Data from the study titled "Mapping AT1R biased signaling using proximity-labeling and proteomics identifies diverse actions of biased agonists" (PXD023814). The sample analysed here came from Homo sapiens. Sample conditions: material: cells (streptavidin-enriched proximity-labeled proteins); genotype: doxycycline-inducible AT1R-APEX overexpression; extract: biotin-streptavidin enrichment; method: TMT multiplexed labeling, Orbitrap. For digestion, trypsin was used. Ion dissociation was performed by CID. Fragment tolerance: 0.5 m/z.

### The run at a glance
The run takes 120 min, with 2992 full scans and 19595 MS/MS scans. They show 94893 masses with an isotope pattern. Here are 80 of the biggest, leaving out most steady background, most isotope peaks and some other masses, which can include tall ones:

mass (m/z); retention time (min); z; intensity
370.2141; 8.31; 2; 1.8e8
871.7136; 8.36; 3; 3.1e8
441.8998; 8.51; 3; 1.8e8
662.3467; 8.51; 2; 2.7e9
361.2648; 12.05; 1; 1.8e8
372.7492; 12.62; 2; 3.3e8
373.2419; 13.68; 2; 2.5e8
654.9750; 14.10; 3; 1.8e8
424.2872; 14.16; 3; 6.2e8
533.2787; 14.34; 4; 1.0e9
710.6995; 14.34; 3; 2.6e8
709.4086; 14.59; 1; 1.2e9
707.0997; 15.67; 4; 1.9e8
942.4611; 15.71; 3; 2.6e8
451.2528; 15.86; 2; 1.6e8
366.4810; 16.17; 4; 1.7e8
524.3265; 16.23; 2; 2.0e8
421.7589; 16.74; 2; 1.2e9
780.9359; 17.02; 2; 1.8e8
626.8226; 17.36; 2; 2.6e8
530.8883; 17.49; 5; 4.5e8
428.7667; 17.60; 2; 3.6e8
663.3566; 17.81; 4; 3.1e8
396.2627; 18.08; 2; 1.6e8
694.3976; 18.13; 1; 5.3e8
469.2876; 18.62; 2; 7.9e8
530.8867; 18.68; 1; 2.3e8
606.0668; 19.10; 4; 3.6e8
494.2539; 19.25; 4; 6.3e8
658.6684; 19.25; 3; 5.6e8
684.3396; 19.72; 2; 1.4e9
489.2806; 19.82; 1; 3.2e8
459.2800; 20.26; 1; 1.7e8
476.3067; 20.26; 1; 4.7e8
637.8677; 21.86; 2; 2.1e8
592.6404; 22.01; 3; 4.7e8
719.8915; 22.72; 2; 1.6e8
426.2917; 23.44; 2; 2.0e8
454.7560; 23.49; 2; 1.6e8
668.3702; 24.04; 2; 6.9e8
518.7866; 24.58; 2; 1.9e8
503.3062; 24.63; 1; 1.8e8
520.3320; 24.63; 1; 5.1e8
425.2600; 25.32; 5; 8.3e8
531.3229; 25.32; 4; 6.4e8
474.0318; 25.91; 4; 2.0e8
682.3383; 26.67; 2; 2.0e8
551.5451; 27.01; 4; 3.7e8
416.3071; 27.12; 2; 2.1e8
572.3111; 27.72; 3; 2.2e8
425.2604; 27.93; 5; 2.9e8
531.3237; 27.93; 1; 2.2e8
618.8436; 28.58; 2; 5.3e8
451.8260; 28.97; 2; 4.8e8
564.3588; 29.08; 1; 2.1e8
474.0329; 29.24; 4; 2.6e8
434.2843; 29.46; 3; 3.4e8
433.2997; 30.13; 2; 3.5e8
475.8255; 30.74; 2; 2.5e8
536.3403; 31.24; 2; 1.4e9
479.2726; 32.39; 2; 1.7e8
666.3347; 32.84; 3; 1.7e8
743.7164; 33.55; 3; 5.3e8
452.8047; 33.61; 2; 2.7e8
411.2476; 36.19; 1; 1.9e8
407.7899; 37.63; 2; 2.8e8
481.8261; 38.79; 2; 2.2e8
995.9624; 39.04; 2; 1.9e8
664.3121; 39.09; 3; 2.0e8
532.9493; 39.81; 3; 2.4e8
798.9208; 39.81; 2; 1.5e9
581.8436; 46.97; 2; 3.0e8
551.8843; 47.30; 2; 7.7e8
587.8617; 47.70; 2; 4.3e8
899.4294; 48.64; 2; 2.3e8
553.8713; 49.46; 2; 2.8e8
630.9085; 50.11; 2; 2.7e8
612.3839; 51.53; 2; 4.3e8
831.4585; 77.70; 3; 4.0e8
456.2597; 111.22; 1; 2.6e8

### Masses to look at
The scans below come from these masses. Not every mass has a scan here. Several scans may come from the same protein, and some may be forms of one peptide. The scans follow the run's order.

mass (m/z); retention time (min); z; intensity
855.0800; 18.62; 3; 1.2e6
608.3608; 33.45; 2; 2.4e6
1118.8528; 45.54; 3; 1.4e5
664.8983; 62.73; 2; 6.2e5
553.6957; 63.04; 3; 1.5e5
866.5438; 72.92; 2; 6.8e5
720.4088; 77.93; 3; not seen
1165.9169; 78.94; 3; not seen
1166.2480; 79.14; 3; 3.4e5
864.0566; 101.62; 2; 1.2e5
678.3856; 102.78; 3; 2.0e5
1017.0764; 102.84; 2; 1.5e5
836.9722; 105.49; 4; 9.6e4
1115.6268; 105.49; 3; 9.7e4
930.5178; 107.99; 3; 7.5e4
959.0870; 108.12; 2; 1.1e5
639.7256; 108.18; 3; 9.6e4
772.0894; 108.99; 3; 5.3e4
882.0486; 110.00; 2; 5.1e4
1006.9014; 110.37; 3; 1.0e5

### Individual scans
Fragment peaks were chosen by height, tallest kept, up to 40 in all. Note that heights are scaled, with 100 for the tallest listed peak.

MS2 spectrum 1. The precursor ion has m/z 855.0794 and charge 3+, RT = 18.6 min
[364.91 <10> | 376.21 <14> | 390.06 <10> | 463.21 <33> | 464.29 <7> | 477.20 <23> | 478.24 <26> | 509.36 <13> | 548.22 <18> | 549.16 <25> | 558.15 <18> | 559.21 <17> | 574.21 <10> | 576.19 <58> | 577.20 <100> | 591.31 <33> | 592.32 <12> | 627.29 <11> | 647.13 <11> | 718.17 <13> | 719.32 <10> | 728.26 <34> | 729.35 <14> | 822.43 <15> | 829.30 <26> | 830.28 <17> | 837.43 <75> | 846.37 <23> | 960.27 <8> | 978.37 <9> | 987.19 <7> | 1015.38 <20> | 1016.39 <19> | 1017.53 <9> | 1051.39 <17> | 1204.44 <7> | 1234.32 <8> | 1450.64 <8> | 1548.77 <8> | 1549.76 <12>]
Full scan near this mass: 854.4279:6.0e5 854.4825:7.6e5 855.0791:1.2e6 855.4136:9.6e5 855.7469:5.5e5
Call: (+229.16)-C(+57.02)QEAQNGSESEVWTHQSK(+229.16), probability 0.99
From: Protein SGT1 homolog (SUGT1, Q9Y2Z0)
Fragment assignments:
728.26 y(4)
591.31 y(3)
463.21 y(2)
829.30 y(5)
846.37 b(5)
1015.38 y(6)
558.15 y(7)++
1051.39 b(16)++
830.28 y(5) M+1
729.35 y(4) M+1
376.21 y(1)
718.17 b(4)
509.36 b(7)++
592.32 y(3) M+1
647.13 b(3)
390.06 b(1)
574.21 y(3)-NH3
364.91 y(4)++
978.37 b(15)-NH3++ or b(15)-H2O++
1548.77 b(12)
960.27 b(6)
464.29 y(2) M+1
987.19 b(15)++

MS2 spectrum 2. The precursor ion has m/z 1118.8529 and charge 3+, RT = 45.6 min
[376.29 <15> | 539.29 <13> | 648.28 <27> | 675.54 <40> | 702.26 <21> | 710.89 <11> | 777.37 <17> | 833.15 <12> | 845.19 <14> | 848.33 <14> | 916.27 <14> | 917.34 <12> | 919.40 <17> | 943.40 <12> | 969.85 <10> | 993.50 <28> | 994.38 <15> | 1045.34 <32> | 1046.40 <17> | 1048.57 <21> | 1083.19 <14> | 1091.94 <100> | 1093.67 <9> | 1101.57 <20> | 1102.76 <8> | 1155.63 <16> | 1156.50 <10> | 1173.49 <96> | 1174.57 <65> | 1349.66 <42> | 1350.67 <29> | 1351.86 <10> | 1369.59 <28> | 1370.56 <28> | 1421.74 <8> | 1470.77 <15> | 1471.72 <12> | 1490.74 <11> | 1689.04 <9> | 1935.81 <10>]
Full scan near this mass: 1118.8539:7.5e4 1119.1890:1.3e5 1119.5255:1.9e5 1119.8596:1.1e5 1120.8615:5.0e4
Call: (+229.16)-EDGQWAEQPVTGC(+57.02)SC(+57.02)APGFEAAEGNTK(+229.16), probability 0.99
From: Ephrin type-B receptor 4 (EPHB4, P54760)
Fragment assignments:
1091.94 y(19)++
1173.49 b(8)
1174.57 b(8) M+1
1349.66 y(11)
675.54 y(11)++
1045.34 b(7)
1350.67 y(11) M+1
993.50 y(17)++
1369.59 b(10)
1370.56 b(10) M+1
648.28 y(4)
1048.57 y(8)
777.37 y(5)
919.40 y(7)
1046.40 b(7) M+1
1155.63 y(20)++
1470.77 b(11)
376.29 y(1)
845.19 b(5)
848.33 y(6)
916.27 b(6)
943.40 y(16)++
1471.72 b(11) M+1
710.89 y(12)++

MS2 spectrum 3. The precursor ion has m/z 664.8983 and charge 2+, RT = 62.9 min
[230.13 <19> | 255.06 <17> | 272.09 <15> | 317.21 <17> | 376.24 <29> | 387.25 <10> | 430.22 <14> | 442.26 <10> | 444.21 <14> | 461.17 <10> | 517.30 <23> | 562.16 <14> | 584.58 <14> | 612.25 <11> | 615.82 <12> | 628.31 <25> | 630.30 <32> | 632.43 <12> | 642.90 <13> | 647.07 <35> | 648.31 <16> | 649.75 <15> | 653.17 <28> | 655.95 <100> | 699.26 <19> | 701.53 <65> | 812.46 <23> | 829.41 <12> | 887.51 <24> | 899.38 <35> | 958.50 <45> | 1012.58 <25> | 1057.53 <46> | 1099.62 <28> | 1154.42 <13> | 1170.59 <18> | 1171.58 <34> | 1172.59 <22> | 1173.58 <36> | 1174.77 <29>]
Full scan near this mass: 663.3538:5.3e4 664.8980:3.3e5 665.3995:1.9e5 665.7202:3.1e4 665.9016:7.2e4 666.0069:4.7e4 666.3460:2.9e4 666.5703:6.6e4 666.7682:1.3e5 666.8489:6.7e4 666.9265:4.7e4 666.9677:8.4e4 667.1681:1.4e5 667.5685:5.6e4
Call: (+229.16)-SLSLAWAVPR, probability 0.99
From: Ephrin type-B receptor 4 (EPHB4, P54760)
Fragment assignments:
655.95 p-H2O++
701.53 b(5)
1057.53 b(8)
958.50 b(7)
899.38 y(8)
630.30 b(4)
1012.58 y(9)
628.31 y(5)
887.51 b(6)
517.30 b(3)
812.46 y(7)
699.26 y(6)
255.06 y(2)-NH3
317.21 b(1)
272.09 y(2)
430.22 b(2)
442.26 y(4)

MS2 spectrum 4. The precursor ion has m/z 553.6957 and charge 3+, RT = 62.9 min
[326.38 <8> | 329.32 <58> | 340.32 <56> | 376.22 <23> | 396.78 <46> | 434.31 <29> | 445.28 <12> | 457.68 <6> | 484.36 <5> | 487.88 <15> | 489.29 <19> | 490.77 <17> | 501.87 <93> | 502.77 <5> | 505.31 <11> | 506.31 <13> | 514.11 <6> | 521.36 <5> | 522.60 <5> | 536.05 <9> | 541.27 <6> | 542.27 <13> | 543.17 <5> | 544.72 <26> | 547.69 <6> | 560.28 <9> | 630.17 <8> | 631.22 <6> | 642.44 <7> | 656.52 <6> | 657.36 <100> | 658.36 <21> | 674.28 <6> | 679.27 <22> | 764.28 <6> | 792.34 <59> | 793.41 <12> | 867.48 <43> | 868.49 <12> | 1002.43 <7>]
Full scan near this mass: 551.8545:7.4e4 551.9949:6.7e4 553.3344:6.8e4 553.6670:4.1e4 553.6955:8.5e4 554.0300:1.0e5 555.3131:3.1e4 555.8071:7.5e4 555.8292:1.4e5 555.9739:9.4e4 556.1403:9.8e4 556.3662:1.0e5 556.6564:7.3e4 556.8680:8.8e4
Call: (+229.16)-QLAHLPLPALK(+229.16), probability 0.99
From: 1-phosphatidylinositol 4,5-bisphosphate phosphodiesterase eta-1 (PLCH1, Q4KWH8)
Fragment assignments:
657.36 y(4)
501.87 b(7)++
792.34 b(5)
329.32 y(4)++
340.32 b(4)++
396.78 b(5)++
867.48 y(6)
434.31 y(6)++
376.22 y(1)
679.27 b(4)
658.36 y(4) M+1
489.29 y(2)
490.77 y(7)++
542.27 b(3)
445.28 b(6)++
868.49 y(6) M+1
793.41 b(5) M+1
560.28 y(3)
1002.43 b(7)
547.69 p-H2O+++
541.27 b(8)-H2O++
543.17 b(3) M+1

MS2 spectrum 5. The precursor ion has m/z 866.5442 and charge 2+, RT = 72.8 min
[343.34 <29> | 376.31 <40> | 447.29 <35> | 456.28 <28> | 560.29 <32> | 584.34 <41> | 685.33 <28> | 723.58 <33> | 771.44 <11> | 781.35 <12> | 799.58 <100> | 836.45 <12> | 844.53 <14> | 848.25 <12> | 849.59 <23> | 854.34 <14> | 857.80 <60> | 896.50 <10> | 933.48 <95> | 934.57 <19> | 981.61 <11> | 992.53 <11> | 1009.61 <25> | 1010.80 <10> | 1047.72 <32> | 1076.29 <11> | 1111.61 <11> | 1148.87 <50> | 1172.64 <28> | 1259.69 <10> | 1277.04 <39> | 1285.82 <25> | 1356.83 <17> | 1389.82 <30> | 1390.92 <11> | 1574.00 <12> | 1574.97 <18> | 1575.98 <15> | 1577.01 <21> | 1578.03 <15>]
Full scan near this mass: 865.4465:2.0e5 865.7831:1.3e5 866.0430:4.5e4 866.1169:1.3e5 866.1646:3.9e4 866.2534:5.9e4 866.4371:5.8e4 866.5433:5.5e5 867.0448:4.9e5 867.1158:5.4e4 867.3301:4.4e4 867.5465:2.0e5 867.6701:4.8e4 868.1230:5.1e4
Call: (+229.16)-LLQTNPLYLAK(+229.16), probability 0.99
From: Ras GTPase-activating-like protein IQGAP2 (IQGAP2, Q13576)
Fragment assignments:
799.58 b(5)
933.48 y(6)
857.80 p-H2O++
1148.87 y(8)
584.34 b(3)
376.31 y(1)
1277.04 y(9)
447.29 y(2)
723.58 y(4)
1047.72 y(7)
560.29 y(3)
1389.82 y(10)
343.34 b(1)
1172.64 b(8)
456.28 b(2)
685.33 b(4)
1285.82 b(9)
1009.61 b(7)
934.57 y(6) M+1
1356.83 b(10)
836.45 y(5)
781.35 b(5)-H2O
1390.92 y(10) M+1
992.53 b(7)-NH3
771.44 a(5)
981.61 a(7)
1010.80 b(7) M+1
896.50 b(6)
1259.69 y(9)-NH3

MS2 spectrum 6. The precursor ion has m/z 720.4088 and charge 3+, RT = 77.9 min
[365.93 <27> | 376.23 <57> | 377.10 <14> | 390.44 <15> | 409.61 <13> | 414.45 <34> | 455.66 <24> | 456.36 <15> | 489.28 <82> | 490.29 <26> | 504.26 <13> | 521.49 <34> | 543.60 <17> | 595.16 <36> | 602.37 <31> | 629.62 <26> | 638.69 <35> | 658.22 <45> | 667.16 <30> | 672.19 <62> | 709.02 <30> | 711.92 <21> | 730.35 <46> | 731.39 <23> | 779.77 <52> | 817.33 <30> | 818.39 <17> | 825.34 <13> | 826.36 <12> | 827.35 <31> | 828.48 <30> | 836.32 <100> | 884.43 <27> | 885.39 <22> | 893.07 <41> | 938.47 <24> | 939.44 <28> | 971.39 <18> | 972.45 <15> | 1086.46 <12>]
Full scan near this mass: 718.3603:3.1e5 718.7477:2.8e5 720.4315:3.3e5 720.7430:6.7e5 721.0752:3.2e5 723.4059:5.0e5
Call: (+229.16)-AIHDLMMFSGPQILK(+229.16), probability 0.99
From: Multidrug resistance-associated protein 1 (ABCC1, P33527)
Fragment assignments:
836.32 b(13)++
489.28 y(2)
376.23 y(1)
779.77 b(12)++
730.35 y(4)
595.16 b(8)++
638.69 b(9)++
521.49 b(7)++
414.45 y(5)++ or b(2)
827.35 y(5)
602.37 y(3)
667.16 b(10)++
884.43 y(6)
365.93 y(4)++
490.29 y(2) M+1
455.66 b(6)++
731.39 y(4) M+1
971.39 y(7)
390.44 b(5)++
377.10 y(1) M+1

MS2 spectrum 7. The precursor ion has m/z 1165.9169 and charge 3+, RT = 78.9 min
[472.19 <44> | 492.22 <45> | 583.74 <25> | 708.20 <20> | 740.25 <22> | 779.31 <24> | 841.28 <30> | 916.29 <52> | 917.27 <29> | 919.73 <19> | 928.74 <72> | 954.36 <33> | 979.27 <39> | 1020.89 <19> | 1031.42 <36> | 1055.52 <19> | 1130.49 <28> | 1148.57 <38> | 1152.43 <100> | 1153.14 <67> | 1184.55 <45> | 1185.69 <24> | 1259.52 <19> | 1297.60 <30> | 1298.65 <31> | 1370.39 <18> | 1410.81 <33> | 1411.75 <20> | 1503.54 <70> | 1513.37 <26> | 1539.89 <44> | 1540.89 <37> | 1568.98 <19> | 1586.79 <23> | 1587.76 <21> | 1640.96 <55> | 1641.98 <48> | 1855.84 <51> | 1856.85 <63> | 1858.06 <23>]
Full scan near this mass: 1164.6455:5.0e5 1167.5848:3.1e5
Call: (+229.16)-NQPGNTLTEILETPATAQQEVDHATDMVSR, probability 0.99
From: Ras GTPase-activating-like protein IQGAP2 (IQGAP2, Q13576)
Fragment assignments:
928.74 y(17)++
1856.85 y(17) M+1
1640.96 b(13)
916.29 y(8)
1855.84 y(17)
1641.98 b(13) M+1
492.22 y(4)
1184.55 b(9)
472.19 b(2)
1539.89 b(12)
979.27 y(18)++
1540.89 b(12) M+1
1031.42 y(9)
1410.81 b(11)
954.36 b(7)
1298.65 b(10) M+1
841.28 b(6)
1297.60 b(10)
917.27 y(8) M+1
1130.49 y(10)
779.31 y(7)
1185.69 b(9) M+1
1586.79 y(14)
740.25 b(5)
1587.76 y(14) M+1
1411.75 b(11) M+1
708.20 y(6)
919.73 y(25)+++ or y(17)-H2O++
1259.52 y(11)
1055.52 b(8)

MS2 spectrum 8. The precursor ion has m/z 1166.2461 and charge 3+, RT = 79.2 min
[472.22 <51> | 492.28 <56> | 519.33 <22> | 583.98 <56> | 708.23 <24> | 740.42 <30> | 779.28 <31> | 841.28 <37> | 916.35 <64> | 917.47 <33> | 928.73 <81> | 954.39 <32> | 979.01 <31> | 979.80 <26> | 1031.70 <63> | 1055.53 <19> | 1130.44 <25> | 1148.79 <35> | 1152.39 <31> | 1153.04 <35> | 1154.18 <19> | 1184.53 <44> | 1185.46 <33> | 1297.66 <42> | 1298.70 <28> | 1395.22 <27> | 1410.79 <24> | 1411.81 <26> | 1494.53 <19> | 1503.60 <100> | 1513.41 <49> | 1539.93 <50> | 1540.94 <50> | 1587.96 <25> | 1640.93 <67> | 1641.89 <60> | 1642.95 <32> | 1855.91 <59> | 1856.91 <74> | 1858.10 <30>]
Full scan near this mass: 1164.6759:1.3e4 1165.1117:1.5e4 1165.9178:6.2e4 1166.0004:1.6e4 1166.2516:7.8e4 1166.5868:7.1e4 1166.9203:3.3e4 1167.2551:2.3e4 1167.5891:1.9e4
Call: (+229.16)-NQPGNTLTEILETPATAQQEVDHATDMVSR selected as M+1, probability 0.75; alternatively (+229.16)-NQPGNTLTEILETPATAQ(+0.98)QEVDHATDMVSR, probability 0.05; alternatively (+229.16)-NQPGNTLTEILETPATAQQ(+0.98)EVDHATDMVSR, probability 0.05
From: Ras GTPase-activating-like protein IQGAP2 (IQGAP2, Q13576)
Fragment assignments for the first candidate:
928.73 y(17)++
1856.91 y(17) M+1
1640.93 b(13)
916.35 y(8)
1031.70 y(9)
1641.89 b(13) M+1
1855.91 y(17)
492.28 y(4)
472.22 b(2)
1539.93 b(12)
1540.94 b(12) M+1
1184.53 b(9)
1297.66 b(10)
841.28 b(6)
1185.46 b(9) M+1
917.47 y(8) M+1
954.39 b(7)
779.28 y(7)
979.01 y(18)++
740.42 b(5)
1298.70 b(10) M+1
1411.81 b(11) M+1
1130.44 y(10)
708.23 y(6)
1410.79 b(11)
1494.53 b(26)-NH3++
1055.53 b(8)

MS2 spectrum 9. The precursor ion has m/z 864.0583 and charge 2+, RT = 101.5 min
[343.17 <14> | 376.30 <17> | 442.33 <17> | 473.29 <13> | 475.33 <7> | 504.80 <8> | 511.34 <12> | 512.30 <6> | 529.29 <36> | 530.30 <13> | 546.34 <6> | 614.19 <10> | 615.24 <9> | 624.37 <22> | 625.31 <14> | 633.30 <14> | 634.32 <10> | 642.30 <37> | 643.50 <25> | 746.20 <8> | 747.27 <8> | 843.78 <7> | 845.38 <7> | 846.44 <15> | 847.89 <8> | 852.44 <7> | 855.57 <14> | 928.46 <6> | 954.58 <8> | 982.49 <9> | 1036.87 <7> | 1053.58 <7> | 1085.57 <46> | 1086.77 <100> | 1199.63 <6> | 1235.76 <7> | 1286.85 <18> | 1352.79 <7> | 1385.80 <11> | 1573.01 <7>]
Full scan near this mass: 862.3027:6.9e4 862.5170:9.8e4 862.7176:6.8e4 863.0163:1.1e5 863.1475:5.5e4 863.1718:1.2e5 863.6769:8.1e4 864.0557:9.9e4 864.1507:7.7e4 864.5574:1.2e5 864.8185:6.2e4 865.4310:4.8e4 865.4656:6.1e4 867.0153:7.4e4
Call: (+229.16)-LVSIPELLSAVK(+229.16), probability 0.99
From: Ubiquitin carboxyl-terminal hydrolase 24 (USP24, Q9UPU5)
Fragment assignments:
1085.57 y(8)
642.30 b(4)
529.29 b(3)
624.37 b(4)-H2O
442.33 b(2)
376.30 y(1)
343.17 b(1)
633.30 y(4)
530.30 b(3) M+1
511.34 b(3)-H2O
475.33 y(2)
546.34 y(3)

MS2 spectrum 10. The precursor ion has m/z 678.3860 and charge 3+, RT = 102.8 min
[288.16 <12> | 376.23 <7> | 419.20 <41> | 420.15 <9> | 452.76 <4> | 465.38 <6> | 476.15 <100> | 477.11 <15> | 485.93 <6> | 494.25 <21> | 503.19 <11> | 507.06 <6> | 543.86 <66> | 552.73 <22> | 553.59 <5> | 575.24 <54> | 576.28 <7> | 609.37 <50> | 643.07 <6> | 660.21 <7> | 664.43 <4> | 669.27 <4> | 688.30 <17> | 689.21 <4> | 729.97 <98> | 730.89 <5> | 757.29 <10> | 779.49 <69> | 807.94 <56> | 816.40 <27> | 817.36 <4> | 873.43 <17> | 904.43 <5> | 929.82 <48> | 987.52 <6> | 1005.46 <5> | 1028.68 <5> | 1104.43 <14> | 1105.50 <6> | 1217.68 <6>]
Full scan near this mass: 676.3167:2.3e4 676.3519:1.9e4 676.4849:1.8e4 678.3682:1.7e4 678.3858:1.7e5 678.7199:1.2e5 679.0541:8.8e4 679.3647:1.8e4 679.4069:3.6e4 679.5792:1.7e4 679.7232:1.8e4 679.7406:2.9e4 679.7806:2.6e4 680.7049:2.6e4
Call: (+229.16)-LNDGQFTVIQLVGMLR, probability 0.99
From: Ephrin type-B receptor 4 (EPHB4, P54760) (or a close relative)
Fragment assignments:
476.15 y(4)
729.97 b(11)++
779.49 b(12)++
543.86 b(8)-H2O++
807.94 b(13)++
575.24 y(5)
609.37 b(9)++
929.82 b(15)++
419.20 y(3)
816.40 y(7)
552.73 b(8)++
688.30 y(6)
873.43 b(14)++
477.11 y(4) M+1
1104.43 b(8)
288.16 y(2)
503.19 b(7)++
757.29 b(5)
420.15 y(3) M+1
576.28 y(5) M+1
1105.50 b(8) M+1
465.38 y(8)++
987.52 b(7)-H2O
1217.68 b(9)
1005.46 b(7)
1028.68 y(9)
904.43 b(6)
664.43 b(10)-H2O++
817.36 y(7) M+1
689.21 y(6) M+1

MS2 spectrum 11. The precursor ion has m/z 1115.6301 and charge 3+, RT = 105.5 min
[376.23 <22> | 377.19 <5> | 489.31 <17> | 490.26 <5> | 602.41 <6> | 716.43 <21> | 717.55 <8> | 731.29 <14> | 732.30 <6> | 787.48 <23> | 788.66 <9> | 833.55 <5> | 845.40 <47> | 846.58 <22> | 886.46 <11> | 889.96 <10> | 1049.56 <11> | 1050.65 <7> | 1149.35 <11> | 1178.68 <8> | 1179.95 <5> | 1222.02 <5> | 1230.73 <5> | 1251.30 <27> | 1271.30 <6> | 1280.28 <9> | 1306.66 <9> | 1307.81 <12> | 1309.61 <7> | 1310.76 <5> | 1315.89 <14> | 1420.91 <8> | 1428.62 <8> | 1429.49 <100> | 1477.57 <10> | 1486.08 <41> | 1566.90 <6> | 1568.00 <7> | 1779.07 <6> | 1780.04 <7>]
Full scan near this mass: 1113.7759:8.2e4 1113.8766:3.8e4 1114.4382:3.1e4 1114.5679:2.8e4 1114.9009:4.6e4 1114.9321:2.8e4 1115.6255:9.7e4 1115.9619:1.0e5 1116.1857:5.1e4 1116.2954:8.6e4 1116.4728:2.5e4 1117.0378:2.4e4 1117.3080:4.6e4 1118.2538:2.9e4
Call: (+229.16)-ISTSLNPGNPVNNQIFLQEYVANLLK(+229.16), probability 0.99
From: Exportin-1 (XPO1, O14980)
Fragment assignments:
845.40 b(6)
787.48 y(5)
846.58 b(6) M+1
376.23 y(1)
716.43 y(4)
489.31 y(2)
731.29 b(5)
1307.81 y(21)++
886.46 y(6)
1049.56 y(7)
889.96 b(15)++
1306.66 y(9)
788.66 y(5) M+1
1178.68 y(8)
1428.62 b(24)++
717.55 y(4) M+1
1309.61 b(11)
1050.65 y(7) M+1
1780.04 b(15) M+1
1568.00 y(11) M+1
1566.90 y(11)
602.41 y(3)
732.30 b(5) M+1
1779.07 b(15)
1310.76 b(11) M+1
377.19 y(1) M+1
490.26 y(2) M+1
833.55 b(14)++

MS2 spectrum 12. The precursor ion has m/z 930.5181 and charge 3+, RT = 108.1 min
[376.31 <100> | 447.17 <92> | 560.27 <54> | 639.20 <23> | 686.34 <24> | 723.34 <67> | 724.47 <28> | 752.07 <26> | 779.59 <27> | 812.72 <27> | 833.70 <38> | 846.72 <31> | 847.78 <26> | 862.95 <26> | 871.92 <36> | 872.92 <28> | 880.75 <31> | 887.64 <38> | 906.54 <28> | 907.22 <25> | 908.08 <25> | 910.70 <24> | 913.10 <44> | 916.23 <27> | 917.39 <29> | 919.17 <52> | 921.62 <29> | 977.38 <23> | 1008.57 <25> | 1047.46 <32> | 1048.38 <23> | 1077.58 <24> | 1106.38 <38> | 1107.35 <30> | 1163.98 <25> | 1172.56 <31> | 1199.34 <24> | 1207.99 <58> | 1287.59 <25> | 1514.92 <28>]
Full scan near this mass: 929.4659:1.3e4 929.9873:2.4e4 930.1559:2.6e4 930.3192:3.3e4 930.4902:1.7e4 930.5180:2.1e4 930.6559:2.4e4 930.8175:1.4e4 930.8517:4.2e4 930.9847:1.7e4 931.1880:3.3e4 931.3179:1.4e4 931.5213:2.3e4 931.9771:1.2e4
Relative to scan 5, this peptide measures about 1057.46 Da heavier. Recurring here: scan 5's y(1), y(2), y(3), y(4) and y(7).
Call: TLETYQQLFYLLQTNPLYLAK(+229.16), probability 0.90
From: Ras GTPase-activating-like protein IQGAP2 (IQGAP2, Q13576)
Fragment assignments:
376.31 y(1)
447.17 y(2)
723.34 y(4)
1207.99 b(20)++
560.27 y(3)
833.70 y(12)++
1106.38 b(18)-H2O++ or b(9)-H2O
871.92 b(14)++
1047.46 y(7)
1172.56 b(19)++
724.47 y(4) M+1
862.95 b(14)-H2O++
752.07 y(11)++
907.22 y(13)++
1287.59 b(10)
686.34 y(10)-H2O++
1048.38 y(7) M+1
977.38 b(8)

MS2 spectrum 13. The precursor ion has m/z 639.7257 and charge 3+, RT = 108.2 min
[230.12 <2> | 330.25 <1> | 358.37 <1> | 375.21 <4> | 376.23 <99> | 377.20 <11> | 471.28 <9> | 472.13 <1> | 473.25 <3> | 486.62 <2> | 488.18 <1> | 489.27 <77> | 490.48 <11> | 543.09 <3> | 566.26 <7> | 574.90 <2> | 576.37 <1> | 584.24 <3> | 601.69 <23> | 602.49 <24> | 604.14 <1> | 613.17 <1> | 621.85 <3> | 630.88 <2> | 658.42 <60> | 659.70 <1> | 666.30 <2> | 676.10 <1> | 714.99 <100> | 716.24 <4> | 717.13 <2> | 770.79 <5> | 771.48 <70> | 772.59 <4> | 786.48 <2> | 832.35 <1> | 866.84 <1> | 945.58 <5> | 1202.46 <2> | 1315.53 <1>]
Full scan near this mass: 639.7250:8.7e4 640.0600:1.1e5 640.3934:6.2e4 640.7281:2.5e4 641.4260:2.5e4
Call: (+229.16)-PYVENIWALLLK(+229.16), probability 0.99
From: Cullin-associated NEDD8-dissociated protein 1 (CAND1, Q86VP6)
Fragment assignments:
376.23 y(1)
489.27 y(2)
771.48 b(11)++
658.42 b(9)++
602.49 y(3)
601.69 b(8)++
377.20 y(1) M+1
471.28 y(2)-H2O
566.26 b(7)++
945.58 b(6)
1202.46 b(8)
472.13 y(2)-H2O M+1

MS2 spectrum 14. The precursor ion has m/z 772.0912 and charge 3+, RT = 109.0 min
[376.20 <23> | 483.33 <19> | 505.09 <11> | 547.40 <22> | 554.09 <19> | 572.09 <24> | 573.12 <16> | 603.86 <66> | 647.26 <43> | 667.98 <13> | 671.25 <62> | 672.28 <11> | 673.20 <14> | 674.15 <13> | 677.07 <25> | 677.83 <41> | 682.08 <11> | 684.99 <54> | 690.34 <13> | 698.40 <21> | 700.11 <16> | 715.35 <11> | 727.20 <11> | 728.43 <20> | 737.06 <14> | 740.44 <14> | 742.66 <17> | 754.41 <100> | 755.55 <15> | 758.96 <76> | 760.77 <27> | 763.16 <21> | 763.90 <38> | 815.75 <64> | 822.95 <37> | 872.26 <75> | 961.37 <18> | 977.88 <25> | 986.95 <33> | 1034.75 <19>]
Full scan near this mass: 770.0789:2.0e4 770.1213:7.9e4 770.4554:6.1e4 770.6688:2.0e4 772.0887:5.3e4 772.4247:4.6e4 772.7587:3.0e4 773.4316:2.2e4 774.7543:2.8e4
Call: (+229.16)-TLETYQQLFYLLQTNPL, probability 0.90
From: Ras GTPase-activating-like protein IQGAP2 (IQGAP2, Q13576)
Fragment assignments:
758.96 b(10)++
872.26 b(12)++
603.86 b(8)++
815.75 b(11)++
684.99 y(6)
677.83 b(9)++
986.95 b(14)++
572.09 y(5)
554.09 y(5)-H2O
961.37 y(8)

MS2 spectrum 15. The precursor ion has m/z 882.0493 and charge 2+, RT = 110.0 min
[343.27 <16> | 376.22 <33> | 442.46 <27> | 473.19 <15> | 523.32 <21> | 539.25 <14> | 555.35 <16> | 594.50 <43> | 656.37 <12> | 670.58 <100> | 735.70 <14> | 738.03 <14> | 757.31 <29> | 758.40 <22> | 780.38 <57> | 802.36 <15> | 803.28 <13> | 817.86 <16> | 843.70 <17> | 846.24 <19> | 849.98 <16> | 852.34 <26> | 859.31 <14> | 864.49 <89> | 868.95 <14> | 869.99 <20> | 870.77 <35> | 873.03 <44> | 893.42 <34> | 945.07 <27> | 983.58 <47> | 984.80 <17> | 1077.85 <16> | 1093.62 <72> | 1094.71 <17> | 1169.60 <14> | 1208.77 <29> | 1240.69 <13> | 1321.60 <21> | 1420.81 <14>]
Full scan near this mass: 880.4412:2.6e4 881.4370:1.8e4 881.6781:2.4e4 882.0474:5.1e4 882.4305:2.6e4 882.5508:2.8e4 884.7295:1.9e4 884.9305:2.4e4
Call: (+229.16)-LVLDSIIWAFK(+229.16), probability 0.99
From: Exportin-1 (XPO1, O14980)
Fragment assignments:
670.58 b(4)
1093.62 y(7)
780.38 y(4)
983.58 b(7)
873.03 p-H2O++
594.50 y(3)
870.77 b(6)
893.42 y(5)
376.22 y(1)
757.31 b(5)
1208.77 y(8)
442.46 b(2)
1321.60 y(9)
523.32 y(2)
1094.71 y(7) M+1
555.35 b(3)
343.27 b(1)
1420.81 y(10)
1169.60 b(8)
1240.69 b(9)

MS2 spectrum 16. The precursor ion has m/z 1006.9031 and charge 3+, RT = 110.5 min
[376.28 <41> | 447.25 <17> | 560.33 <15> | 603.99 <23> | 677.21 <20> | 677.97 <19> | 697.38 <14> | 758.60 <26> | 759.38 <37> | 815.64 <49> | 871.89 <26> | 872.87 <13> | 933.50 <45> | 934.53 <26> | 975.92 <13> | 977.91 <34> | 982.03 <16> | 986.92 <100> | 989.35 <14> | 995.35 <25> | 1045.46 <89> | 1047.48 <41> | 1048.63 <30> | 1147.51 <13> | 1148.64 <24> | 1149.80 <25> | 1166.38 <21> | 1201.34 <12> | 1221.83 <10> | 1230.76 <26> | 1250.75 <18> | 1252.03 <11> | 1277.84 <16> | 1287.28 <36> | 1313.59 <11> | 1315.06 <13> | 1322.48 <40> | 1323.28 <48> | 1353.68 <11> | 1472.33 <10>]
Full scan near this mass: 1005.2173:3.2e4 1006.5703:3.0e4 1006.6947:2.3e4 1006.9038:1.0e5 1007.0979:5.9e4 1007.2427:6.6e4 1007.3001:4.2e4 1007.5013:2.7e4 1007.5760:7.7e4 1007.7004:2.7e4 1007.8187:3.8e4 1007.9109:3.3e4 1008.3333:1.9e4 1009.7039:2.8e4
Relative to scan 12, the neutral mass is about 229.15 Da heavier. Shared peaks include scan 12's y(1), y(2), y(3) and y(7). Moved by the same mass, divided by the ion's charge: that scan's b(14)++ to 986.92, b(20)++ to 1322.48.
Call: (+229.16)-TLETYQQLFYLLQTNPLYLAK(+229.16), probability 0.90
From: Ras GTPase-activating-like protein IQGAP2 (IQGAP2, Q13576)
Fragment assignments:
986.92 b(14)++
815.64 b(11)++
933.50 y(6)
376.28 y(1)
1047.48 y(7)
1322.48 b(20)++
759.38 b(10)++
1048.63 y(7) M+1
934.53 y(6) M+1
871.89 b(12)++
1148.64 y(8)
603.99 b(8)++
447.25 y(2)
1277.84 b(19)-H2O++
560.33 y(3)
1353.68 b(9)

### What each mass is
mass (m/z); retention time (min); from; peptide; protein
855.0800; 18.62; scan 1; (+229.16)-C(+57.02)QEAQNGSESEVWTHQSK(+229.16); SUGT1
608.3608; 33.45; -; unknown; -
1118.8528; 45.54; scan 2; (+229.16)-EDGQWAEQPVTGC(+57.02)SC(+57.02)APGFEAAEGNTK(+229.16); EPHB4
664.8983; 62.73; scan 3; (+229.16)-SLSLAWAVPR; EPHB4
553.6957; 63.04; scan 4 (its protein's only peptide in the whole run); (+229.16)-QLAHLPLPALK(+229.16); PLCH1 (rests on one peptide)
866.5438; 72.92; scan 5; (+229.16)-LLQTNPLYLAK(+229.16); IQGAP2
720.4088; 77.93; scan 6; (+229.16)-AIHDLMMFSGPQILK(+229.16); ABCC1
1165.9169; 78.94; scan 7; (+229.16)-NQPGNTLTEILETPATAQQEVDHATDMVSR; IQGAP2
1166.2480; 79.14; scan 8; (+229.16)-NQPGNTLTEILETPATAQQEVDHATDMVSR selected as M+1 (modification uncertain); IQGAP2
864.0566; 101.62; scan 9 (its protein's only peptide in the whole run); (+229.16)-LVSIPELLSAVK(+229.16); USP24 (rests on one peptide)
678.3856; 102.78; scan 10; (+229.16)-LNDGQFTVIQLVGMLR; EPHB4 (or a close relative)
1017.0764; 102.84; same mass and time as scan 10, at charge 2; (+229.16)-LNDGQFTVIQLVGMLR; EPHB4 (or a close relative)
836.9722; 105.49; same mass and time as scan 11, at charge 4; (+229.16)-ISTSLNPGNPVNNQIFLQEYVANLLK(+229.16); XPO1
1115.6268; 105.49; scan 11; (+229.16)-ISTSLNPGNPVNNQIFLQEYVANLLK(+229.16); XPO1
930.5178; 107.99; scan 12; TLETYQQLFYLLQTNPLYLAK(+229.16); IQGAP2
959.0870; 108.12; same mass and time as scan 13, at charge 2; (+229.16)-PYVENIWALLLK(+229.16); CAND1
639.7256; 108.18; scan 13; (+229.16)-PYVENIWALLLK(+229.16); CAND1
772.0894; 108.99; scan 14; (+229.16)-TLETYQQLFYLLQTNPL; IQGAP2
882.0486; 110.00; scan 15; (+229.16)-LVLDSIIWAFK(+229.16); XPO1
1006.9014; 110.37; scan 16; (+229.16)-TLETYQQLFYLLQTNPLYLAK(+229.16); IQGAP2

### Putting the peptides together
- Scans 2, 3 and 10: 3 peptides of Ephrin type-B receptor 4 (EPHB4, P54760). These scans cover residues 241-267, 449-458 and 707-722 of its 987 residues. 1 of the peptides could also come from a close relative.
- Scans 5, 7, 8, 12, 14 and 16: 4 peptides of Ras GTPase-activating-like protein IQGAP2 (IQGAP2, Q13576). These scans cover residues 881-901 and 1313-1342 of its 1575 residues.
- Scans 11 and 15: 2 peptides of Exportin-1 (XPO1, O14980). These scans cover residues 873-883 and 958-983 of its 1071 residues.